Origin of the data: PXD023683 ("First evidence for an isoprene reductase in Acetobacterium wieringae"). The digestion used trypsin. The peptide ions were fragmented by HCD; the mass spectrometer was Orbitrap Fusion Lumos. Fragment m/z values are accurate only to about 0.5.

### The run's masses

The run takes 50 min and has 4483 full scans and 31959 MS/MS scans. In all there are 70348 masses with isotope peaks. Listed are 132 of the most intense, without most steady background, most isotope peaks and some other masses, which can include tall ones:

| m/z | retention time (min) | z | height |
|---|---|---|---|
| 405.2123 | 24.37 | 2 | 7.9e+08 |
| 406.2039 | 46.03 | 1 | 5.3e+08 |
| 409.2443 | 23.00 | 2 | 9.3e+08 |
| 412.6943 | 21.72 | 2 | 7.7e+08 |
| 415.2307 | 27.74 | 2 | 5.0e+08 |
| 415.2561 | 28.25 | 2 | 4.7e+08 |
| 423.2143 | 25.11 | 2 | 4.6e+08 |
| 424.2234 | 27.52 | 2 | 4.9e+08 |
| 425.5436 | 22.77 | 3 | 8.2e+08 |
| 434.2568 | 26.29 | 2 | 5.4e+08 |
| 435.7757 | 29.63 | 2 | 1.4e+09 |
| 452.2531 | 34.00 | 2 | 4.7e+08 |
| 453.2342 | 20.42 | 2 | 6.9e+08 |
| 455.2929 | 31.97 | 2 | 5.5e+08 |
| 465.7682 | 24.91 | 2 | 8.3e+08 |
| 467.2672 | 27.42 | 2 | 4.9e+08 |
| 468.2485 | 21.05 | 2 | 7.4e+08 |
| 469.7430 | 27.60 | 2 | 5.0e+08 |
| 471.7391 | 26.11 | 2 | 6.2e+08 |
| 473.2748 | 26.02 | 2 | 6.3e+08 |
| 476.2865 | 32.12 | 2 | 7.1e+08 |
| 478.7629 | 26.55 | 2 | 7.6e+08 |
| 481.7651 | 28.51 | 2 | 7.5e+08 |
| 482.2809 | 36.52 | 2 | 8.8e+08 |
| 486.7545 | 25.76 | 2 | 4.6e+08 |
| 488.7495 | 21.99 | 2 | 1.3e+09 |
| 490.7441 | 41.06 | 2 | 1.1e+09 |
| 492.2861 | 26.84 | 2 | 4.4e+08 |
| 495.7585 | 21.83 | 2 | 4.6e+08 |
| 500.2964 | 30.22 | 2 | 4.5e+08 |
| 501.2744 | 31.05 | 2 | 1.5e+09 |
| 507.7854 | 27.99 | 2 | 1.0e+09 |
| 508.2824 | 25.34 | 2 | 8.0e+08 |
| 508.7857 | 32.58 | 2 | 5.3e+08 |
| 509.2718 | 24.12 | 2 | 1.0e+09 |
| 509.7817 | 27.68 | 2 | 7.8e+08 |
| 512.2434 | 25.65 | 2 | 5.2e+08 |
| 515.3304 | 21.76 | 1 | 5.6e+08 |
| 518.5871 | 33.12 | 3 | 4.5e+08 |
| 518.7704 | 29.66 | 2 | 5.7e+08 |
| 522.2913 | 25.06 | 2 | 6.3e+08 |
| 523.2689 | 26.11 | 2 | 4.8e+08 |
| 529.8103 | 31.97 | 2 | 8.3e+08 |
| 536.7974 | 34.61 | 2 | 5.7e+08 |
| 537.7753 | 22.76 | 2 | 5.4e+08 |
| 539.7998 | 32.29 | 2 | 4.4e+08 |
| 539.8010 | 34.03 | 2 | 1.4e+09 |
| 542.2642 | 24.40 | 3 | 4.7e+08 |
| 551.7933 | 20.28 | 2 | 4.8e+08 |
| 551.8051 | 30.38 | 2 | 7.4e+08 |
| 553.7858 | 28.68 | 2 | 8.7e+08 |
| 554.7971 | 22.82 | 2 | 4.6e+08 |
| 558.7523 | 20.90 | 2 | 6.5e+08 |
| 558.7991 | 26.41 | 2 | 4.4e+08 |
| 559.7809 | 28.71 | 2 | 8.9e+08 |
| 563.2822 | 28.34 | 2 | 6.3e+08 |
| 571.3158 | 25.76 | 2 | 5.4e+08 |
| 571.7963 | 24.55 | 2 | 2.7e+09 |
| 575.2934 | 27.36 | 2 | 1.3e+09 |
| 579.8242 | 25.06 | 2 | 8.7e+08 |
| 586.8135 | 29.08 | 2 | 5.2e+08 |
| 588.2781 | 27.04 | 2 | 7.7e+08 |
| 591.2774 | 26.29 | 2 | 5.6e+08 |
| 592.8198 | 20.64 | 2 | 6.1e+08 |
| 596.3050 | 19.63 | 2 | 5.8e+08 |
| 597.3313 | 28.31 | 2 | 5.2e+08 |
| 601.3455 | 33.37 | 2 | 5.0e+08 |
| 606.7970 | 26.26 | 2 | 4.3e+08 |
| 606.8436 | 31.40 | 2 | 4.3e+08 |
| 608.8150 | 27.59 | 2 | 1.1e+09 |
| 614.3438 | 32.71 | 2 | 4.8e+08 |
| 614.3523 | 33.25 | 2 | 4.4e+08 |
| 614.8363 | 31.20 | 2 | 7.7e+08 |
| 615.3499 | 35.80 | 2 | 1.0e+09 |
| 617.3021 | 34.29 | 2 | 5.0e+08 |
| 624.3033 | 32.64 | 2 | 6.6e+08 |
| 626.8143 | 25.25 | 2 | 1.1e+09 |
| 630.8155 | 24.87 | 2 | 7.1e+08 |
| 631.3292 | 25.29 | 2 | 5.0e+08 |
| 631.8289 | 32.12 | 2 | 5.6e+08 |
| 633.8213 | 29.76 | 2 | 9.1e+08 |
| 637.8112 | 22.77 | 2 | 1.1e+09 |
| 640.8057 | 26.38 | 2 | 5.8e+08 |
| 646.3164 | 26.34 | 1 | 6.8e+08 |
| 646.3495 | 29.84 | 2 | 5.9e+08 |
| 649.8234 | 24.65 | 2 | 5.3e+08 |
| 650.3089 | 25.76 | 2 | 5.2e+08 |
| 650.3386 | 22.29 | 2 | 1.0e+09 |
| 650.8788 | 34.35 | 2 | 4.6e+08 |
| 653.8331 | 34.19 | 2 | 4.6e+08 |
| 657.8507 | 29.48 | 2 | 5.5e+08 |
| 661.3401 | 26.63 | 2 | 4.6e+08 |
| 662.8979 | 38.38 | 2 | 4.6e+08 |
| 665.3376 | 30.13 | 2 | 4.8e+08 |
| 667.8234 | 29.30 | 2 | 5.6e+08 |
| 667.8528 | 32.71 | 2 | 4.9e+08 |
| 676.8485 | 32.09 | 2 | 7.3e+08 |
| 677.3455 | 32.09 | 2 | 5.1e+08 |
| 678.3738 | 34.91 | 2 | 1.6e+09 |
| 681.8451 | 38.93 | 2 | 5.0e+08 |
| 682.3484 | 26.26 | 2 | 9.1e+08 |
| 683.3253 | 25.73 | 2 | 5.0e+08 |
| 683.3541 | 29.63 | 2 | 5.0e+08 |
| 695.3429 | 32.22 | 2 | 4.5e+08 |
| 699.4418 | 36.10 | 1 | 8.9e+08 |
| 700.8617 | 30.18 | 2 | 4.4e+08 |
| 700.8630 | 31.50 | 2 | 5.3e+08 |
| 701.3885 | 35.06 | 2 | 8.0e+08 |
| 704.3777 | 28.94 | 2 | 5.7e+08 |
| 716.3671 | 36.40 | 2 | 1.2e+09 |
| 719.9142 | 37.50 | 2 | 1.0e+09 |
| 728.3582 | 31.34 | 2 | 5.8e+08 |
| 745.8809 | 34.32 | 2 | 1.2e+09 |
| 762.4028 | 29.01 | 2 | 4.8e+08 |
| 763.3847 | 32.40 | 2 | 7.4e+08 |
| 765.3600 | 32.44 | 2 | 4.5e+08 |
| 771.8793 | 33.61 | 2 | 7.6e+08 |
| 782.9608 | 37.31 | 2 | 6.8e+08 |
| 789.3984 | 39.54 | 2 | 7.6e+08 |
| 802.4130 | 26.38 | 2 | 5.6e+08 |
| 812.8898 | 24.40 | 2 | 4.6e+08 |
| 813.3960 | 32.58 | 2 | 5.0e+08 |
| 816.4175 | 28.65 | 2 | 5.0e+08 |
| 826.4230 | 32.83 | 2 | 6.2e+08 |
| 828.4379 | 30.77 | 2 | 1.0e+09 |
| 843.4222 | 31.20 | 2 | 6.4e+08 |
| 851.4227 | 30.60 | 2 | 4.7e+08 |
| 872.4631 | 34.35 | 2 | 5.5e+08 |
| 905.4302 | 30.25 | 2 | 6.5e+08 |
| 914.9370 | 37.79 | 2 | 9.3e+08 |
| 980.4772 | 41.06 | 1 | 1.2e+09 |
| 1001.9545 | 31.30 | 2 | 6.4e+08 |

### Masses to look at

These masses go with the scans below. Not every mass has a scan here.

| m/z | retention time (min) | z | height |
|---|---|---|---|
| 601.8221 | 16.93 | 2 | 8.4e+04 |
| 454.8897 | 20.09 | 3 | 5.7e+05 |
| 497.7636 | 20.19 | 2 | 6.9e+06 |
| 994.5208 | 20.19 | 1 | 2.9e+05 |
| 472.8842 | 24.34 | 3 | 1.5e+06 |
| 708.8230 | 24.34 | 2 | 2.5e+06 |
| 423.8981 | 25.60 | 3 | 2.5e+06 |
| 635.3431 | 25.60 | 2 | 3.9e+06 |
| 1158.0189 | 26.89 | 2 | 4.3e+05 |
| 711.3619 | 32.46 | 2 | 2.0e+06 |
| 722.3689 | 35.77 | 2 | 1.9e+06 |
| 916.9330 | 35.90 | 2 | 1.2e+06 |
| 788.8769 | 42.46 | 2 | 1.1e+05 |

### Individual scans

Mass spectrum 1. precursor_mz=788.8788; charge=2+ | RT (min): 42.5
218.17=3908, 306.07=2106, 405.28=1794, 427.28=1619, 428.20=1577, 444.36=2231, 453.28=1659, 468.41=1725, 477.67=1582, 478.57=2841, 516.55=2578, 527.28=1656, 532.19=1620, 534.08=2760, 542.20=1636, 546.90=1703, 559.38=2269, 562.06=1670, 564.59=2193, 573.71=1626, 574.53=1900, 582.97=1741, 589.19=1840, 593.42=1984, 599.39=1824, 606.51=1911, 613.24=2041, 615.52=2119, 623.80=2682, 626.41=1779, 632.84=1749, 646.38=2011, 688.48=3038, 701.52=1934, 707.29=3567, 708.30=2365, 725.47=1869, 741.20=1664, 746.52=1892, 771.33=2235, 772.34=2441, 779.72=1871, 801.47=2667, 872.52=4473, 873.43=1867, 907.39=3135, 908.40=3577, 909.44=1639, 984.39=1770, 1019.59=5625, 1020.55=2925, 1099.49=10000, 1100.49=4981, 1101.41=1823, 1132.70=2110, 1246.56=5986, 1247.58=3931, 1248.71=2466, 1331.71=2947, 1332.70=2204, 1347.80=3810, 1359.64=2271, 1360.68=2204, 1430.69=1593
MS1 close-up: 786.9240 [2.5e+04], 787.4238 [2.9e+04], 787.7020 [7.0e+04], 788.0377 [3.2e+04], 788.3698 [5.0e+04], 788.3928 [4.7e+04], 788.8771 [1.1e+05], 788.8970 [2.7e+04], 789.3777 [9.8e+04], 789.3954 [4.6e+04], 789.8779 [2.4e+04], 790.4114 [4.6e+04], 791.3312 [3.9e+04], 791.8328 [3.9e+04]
Ions assigned:
y4: 478.57
y5 +D: 593.42
b3 +EWQ: 444.36
b5 +IM: 688.48
b9: 984.39
b10 +D: 1099.49
b11 +F: 1246.56
b13 +PS: 1430.69
y6-18: 646.38
y8-17: 801.47
y9-17: 872.52
b3-17: 427.28
y9-17 M+1: 873.43
b10 M+1: 1100.49
b11 M+1: 1247.58
Match: EWQIMAPGADFPSK - 0.35

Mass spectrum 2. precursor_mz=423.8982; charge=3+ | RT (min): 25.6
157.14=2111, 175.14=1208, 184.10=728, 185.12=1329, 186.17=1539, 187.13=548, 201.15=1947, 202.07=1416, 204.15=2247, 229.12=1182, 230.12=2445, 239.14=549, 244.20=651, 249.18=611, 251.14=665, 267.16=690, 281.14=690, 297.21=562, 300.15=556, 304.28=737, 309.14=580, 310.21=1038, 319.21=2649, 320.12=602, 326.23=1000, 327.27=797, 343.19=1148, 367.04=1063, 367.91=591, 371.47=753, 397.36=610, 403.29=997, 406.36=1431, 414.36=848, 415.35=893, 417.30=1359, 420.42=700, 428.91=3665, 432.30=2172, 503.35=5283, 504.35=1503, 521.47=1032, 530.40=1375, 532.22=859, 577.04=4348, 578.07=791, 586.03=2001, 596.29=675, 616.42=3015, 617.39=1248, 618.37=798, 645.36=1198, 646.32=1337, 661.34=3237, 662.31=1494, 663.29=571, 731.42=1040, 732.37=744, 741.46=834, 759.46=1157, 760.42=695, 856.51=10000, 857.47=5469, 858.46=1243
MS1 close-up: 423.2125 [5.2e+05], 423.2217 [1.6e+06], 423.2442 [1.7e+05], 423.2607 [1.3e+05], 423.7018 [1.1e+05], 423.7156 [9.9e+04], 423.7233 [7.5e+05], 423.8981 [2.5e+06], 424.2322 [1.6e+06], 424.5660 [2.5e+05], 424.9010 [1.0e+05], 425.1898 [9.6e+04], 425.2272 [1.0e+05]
Ions assigned:
y1 +R: 175.14
y3 +IE: 417.30
y4 +L: 530.40
y5 +D: 645.36
y6 +N: 759.46
y7 +P: 856.51
y7^2+: 428.91
y9^2+ +GK: 521.47
y10^2+ +E: 586.03
b2 +VE: 229.12
b4 +GK: 414.36
y1-18: 157.14
y10-18^2+: 577.04
a2: 201.15
y6 M+1: 760.42
y7 M+1: 857.47
Match: VEGKPNDLIER - 0.99

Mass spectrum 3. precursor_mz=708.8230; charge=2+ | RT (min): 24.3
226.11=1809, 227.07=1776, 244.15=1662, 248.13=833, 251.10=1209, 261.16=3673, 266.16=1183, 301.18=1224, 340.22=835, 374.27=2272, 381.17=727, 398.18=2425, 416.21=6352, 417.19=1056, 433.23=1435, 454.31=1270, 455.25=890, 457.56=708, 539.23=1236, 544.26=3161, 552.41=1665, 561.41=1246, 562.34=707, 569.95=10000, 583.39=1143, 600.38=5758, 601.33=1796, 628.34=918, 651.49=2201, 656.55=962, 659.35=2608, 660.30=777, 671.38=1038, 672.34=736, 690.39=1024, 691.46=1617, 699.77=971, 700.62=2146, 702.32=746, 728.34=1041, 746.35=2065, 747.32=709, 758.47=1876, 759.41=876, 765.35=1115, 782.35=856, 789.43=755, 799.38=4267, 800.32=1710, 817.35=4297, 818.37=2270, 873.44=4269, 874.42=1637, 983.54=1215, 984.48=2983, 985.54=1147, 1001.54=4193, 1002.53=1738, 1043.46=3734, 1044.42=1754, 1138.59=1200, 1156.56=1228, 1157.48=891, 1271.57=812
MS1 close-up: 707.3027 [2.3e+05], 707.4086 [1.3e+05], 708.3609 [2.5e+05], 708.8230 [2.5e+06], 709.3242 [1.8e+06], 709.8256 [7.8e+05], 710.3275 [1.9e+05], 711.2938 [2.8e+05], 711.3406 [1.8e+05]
Ions assigned:
y2 +NK: 261.16
y3 +L: 374.27
y5 +PE: 600.38
y6 +A: 671.38
y7 +S: 758.47
y8 +D: 873.44
y9 +Q: 1001.54
y10 +H: 1138.59
y10^2+: 569.95
y11^2+ +Y: 651.49
b3 +DYH: 416.21
b4 +Q: 544.26
b5 +D: 659.35
b6 +S: 746.35
b7 +A: 817.35
b9 +PE: 1043.46
b10 +L: 1156.56
y2-17: 244.15
y5-17: 583.39
y9-18: 983.54
y9-17: 984.48
b3-18: 398.18
b6-18: 728.34
b7-18: 799.38
a2: 251.10
a7: 789.43
p-18^2+: 699.77
b3 M+1: 417.19
y5 M+1: 601.33
b5 M+1: 660.30
b6 M+1: 747.32
y7 M+1: 759.41
b7 M+1: 818.37
y8 M+1: 874.42
y9-17 M+1: 985.54
y9 M+1: 1002.53
b9 M+1: 1044.42
b10 M+1: 1157.48
Match: DYHQDSAPELNK - 0.99

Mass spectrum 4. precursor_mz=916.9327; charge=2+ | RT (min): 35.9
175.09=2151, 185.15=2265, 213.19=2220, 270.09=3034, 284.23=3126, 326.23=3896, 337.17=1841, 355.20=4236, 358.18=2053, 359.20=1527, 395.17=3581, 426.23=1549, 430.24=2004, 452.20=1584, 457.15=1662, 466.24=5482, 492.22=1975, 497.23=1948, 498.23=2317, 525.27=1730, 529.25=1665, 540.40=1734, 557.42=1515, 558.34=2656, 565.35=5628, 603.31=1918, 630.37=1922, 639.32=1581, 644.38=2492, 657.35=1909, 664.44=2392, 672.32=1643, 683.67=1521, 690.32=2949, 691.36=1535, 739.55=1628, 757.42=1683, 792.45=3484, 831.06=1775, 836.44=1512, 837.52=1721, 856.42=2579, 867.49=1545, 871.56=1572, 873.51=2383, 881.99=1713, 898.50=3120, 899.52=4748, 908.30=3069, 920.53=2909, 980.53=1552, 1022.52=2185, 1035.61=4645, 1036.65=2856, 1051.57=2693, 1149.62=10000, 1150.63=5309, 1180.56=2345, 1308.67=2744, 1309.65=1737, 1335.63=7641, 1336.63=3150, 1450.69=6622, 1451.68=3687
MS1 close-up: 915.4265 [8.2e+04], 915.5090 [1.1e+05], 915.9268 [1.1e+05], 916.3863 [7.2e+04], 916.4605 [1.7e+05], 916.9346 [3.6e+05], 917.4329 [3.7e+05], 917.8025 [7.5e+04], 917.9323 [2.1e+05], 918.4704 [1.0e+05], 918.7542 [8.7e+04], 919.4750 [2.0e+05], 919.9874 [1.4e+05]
Ions assigned:
y1 +R: 175.09
y3 +GY: 395.17
y4 +A: 466.24
y5 +V: 565.35
y6 +V: 664.44
y7 +Q: 792.45
y8 +Q: 920.53
y9 +D: 1035.61
y10 +N: 1149.62
y11 +W: 1335.63
y12 +D: 1450.69
y14^2+ +PL: 831.06
b3 +DGP: 270.09
b5 +LD: 498.23
a4: 355.20
p-18^2+: 908.30
y9 M+1: 1036.65
y10 M+1: 1150.63
y11 M+1: 1336.63
y12 M+1: 1451.68
Match: DGPLDWNDQQVVAGYR - 0.99

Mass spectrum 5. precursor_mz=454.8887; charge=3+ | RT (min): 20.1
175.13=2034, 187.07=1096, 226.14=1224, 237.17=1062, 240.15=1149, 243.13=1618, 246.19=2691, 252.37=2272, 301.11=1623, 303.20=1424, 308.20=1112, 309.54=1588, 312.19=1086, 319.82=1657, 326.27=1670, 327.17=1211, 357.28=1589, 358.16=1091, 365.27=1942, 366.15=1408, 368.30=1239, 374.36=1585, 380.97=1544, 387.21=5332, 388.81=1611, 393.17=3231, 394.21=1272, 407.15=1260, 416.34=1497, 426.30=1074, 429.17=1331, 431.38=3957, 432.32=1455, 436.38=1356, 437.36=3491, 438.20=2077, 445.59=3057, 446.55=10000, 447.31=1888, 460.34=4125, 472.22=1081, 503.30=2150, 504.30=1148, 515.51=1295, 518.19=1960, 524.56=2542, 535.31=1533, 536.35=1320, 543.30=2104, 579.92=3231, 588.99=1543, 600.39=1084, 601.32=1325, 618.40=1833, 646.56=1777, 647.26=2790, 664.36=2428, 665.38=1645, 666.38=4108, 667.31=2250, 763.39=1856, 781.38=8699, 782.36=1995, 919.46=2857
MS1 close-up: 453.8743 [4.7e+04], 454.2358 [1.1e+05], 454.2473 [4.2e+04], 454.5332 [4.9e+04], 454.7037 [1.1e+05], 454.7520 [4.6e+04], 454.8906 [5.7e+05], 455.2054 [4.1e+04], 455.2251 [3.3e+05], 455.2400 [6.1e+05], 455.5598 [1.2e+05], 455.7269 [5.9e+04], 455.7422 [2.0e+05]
Ions assigned:
y1 +R: 175.13
y2 +K: 303.20
y3 +L: 416.34
y4 +S: 503.30
y4^2+: 252.37
y5 +D: 618.40
y6^2+ +E: 374.36
y8 +GD: 919.46
y8^2+: 460.34
y9^2+ +K: 524.56
y10^2+ +E: 588.99
y10^3+: 393.17
y11^2+ +D: 646.56
b2 +AD: 187.07
y5-18: 600.39
y5-17: 601.32
b4-18: 426.30
Match: ADEKGDEDSLKR - 0.99

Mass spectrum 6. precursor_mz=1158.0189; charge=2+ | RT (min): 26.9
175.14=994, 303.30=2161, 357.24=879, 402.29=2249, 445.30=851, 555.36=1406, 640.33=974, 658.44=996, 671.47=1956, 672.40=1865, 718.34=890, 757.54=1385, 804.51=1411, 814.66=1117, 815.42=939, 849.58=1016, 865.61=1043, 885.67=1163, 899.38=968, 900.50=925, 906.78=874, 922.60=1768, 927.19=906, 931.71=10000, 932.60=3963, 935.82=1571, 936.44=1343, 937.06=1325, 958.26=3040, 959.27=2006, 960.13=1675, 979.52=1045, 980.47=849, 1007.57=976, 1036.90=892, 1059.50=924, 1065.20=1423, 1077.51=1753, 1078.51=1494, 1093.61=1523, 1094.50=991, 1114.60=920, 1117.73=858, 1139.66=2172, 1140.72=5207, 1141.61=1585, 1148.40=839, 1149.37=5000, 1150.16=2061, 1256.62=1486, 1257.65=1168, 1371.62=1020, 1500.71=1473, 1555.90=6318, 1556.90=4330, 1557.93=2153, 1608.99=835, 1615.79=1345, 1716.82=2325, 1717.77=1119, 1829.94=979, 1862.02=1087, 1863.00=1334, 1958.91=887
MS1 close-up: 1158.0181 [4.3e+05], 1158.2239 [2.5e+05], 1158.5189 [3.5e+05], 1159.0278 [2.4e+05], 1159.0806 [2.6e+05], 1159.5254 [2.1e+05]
Ions assigned:
y1 +R: 175.14
y2 +K: 303.30
y4 +HD: 555.36
y5 +Y: 718.34
y6 +F: 865.61
y7 +N: 979.52
y8 +N: 1093.61
y9 +Y: 1256.62
y10 +D: 1371.62
y11 +E: 1500.71
y12 +D: 1615.79
y13 +T: 1716.82
y14 +L: 1829.94
y15 +E: 1958.91
b3 +NKN: 357.24
b7: 815.42
b9 +ED: 1059.50
p-18^2+: 1149.37
y8 M+1: 1094.50
y9 M+1: 1257.65
y13 M+1: 1717.77
Match: NKNELTDEDYNNFYHDKR - 0.99

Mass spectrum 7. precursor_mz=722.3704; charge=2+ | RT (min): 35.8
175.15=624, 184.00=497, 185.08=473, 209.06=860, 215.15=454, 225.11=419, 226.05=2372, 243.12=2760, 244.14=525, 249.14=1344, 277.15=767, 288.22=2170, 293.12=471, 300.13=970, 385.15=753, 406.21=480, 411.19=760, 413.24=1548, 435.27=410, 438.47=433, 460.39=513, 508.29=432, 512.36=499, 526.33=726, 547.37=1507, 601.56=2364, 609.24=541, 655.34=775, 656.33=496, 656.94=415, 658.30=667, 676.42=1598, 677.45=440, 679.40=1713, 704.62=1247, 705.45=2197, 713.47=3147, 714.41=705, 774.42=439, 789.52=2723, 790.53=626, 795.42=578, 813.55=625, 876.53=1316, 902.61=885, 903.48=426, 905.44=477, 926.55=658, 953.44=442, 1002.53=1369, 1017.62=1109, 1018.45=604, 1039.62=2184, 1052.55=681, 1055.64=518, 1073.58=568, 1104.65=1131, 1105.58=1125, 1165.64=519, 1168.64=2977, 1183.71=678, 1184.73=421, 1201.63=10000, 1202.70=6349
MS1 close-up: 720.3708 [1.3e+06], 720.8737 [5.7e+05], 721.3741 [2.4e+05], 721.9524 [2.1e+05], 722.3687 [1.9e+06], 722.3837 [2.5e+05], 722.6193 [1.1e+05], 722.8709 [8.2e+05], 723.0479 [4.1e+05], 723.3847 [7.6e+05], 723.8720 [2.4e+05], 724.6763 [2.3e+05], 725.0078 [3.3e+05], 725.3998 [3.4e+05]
Ions assigned:
y4: 460.39
y5 +S: 547.37
y6 +E: 676.42
y7 +I: 789.52
y8 +I: 902.61
y9 +D: 1017.62
y10 +S: 1104.65
y11 +P: 1201.63
y11^2+: 601.56
b2 +NQ: 243.12
b6: 655.34
b10: 1055.64
b11 +L: 1168.64
y11-18: 1183.71
b2-18: 225.11
b2-17: 226.05
a2: 215.15
p-18^2+: 713.47
y6 M+1: 677.45
y7 M+1: 790.53
y8 M+1: 903.48
y9 M+1: 1018.45
y11 M+1: 1202.70
Match: NQPSDIIESALEK - 0.99

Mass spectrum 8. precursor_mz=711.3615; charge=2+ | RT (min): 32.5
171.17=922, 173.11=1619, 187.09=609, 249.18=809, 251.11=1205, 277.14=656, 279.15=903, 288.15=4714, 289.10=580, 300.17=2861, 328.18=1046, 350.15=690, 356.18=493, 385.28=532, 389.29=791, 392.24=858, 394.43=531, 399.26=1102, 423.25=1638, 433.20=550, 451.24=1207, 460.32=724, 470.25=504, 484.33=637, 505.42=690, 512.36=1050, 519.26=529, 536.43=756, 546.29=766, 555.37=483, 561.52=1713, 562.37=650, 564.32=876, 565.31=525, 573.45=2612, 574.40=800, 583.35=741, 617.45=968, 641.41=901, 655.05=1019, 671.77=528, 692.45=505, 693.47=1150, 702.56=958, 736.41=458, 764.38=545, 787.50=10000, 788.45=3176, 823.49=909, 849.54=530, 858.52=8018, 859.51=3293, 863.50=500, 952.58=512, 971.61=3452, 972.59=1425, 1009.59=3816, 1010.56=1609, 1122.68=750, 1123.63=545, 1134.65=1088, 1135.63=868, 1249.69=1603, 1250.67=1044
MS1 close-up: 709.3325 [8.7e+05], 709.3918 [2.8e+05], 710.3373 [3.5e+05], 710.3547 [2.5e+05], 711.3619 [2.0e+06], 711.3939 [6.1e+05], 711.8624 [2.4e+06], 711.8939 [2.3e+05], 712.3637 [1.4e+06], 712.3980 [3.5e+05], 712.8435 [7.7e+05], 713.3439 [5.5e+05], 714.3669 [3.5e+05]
Ions assigned:
y3 +LEK: 389.29
y4 +A: 460.32
y5 +T: 561.52
y7 +PE: 787.50
y7^2+: 394.43
y8 +A: 858.52
y9 +L: 971.61
y10 +Y: 1134.65
y11 +D: 1249.69
b2 +TA: 173.11
b3 +D: 288.15
b4 +Y: 451.24
b5 +L: 564.32
y7-18^2+: 385.28
b4-18: 433.20
b5-18: 546.29
a4: 423.25
a5: 536.43
p-18^2+: 702.56
y5 M+1: 562.37
y7 M+1: 788.45
y8 M+1: 859.51
y9 M+1: 972.59
y10 M+1: 1135.63
y11 M+1: 1250.67
Match: TADYLAPETALEK - 0.99

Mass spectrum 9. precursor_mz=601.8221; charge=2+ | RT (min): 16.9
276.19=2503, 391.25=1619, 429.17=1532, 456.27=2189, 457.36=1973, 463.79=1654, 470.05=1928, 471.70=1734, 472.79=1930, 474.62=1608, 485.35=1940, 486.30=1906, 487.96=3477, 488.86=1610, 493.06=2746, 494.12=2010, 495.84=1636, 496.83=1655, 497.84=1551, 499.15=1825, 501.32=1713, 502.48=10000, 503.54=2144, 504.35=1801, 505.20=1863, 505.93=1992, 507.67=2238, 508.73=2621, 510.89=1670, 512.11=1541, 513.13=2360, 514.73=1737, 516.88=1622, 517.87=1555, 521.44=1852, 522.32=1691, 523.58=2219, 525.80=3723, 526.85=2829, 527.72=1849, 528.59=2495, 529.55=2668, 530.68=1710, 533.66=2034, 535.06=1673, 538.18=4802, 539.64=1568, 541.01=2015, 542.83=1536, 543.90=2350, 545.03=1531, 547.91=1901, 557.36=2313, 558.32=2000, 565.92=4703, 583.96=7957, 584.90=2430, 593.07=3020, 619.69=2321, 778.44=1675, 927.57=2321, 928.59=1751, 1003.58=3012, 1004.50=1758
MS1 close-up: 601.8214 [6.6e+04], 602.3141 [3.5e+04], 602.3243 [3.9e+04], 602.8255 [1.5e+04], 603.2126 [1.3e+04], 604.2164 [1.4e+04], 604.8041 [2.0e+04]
Ions assigned:
y2 +EK: 276.19
y3 +N[+0.9840]: 391.25
y7: 778.44
y9 +PQ: 1003.58
y9^2+: 502.48
y10^2+ +A: 538.18
b9: 927.57
y4-18: 501.32
p-18^2+: 593.07
b9 M+1: 928.59
y9 M+1: 1004.50
Match: KAPQSTAKN[+0.9840]EK - 0.90

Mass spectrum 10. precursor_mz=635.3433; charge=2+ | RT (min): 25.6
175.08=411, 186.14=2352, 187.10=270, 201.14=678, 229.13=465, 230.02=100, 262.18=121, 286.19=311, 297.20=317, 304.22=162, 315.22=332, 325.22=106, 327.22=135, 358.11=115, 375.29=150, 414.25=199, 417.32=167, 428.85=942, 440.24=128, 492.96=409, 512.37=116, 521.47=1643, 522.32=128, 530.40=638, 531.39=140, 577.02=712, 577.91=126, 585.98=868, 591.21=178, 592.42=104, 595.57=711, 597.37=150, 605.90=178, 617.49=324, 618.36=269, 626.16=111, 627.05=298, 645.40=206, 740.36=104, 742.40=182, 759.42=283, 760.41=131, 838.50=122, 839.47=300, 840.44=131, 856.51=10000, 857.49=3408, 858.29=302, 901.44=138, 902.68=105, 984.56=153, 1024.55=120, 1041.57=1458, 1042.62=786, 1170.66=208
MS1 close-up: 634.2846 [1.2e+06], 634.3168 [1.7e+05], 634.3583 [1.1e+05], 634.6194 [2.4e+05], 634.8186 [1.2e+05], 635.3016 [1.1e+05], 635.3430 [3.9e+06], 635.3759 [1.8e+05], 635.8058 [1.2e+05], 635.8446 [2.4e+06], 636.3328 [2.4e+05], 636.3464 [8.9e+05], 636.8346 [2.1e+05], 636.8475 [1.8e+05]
The same neutral mass as scan 2, in a different charge state and at about the same time. The peaks in common include scan 2's y1, y4, y5, y6, y7, y7^2+, y9^2+ and y10^2+.
Ions assigned:
y1 +R: 175.08
y2 +E: 304.22
y4 +LI: 530.40
y5 +D: 645.40
y6 +N: 759.42
y7 +P: 856.51
y7^2+: 428.85
y8^2+ +K: 492.96
y9 +G: 1041.57
y9^2+: 521.47
y10 +E: 1170.66
y10^2+: 585.98
b2 +VE: 229.13
b7: 740.36
y7-17: 839.47
y10-18^2+: 577.02
a2: 201.14
y4 M+1: 531.39
y6 M+1: 760.41
y7-17 M+1: 840.44
y7 M+1: 857.49
y9 M+1: 1042.62
Match: VEGKPNDLIER - 0.99

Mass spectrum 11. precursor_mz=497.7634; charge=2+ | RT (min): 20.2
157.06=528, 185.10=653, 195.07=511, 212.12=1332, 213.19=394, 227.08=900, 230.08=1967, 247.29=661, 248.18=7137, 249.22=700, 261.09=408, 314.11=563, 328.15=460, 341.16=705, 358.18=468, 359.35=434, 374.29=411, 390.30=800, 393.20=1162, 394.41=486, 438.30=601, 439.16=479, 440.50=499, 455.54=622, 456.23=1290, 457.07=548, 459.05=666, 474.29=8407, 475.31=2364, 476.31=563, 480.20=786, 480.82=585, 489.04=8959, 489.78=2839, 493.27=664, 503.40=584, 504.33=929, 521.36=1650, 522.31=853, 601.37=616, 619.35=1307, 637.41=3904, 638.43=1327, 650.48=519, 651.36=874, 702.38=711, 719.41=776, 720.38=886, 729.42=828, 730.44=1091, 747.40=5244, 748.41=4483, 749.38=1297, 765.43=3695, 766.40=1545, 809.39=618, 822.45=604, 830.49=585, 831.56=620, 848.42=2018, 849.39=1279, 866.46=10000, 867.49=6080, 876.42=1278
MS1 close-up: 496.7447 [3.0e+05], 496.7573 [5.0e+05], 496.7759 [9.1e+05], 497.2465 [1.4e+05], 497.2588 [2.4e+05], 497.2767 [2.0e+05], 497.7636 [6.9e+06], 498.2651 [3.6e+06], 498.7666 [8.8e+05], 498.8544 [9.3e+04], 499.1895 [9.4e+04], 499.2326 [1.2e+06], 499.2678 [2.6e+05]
Ions assigned:
y2 +TK: 248.18
y4 +PE: 474.29
y5 +Y: 637.41
y6 +Q: 765.43
y7 +T: 866.46
b2 +KT: 230.08
b3 +Q: 358.18
b4 +Y: 521.36
b6 +PE: 747.40
b7 +T: 848.42
y4-18: 456.23
y5-18: 619.35
b2-18: 212.12
b3-17: 341.16
b4-17: 504.33
b5-17: 601.37
b6-18: 729.42
b6-17: 730.44
b7-18: 830.49
a4: 493.27
a6: 719.41
p-18^2+: 489.04
y4-18 M+1: 457.07
y4 M+1: 475.31
y5 M+1: 638.43
y6 M+1: 766.40
y7 M+1: 867.49
Match: KTQYPETK - 0.99

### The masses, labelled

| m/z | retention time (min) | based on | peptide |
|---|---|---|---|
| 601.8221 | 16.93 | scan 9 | KAPQSTAKN[+0.9840]EK |
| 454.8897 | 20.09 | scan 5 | ADEKGDEDSLKR |
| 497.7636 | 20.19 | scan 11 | KTQYPETK |
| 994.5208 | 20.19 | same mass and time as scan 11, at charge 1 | KTQYPETK |
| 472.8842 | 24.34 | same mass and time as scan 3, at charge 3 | DYHQDSAPELNK |
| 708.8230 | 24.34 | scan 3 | DYHQDSAPELNK |
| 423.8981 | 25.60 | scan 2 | VEGKPNDLIER |
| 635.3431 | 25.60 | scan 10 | VEGKPNDLIER |
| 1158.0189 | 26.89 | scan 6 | NKNELTDEDYNNFYHDKR |
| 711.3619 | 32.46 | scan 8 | TADYLAPETALEK |
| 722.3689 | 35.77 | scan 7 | NQPSDIIESALEK |
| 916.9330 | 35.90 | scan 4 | DGPLDWNDQQVVAGYR |
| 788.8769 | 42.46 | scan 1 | EWQIMAPGADFPSK (only a guess) |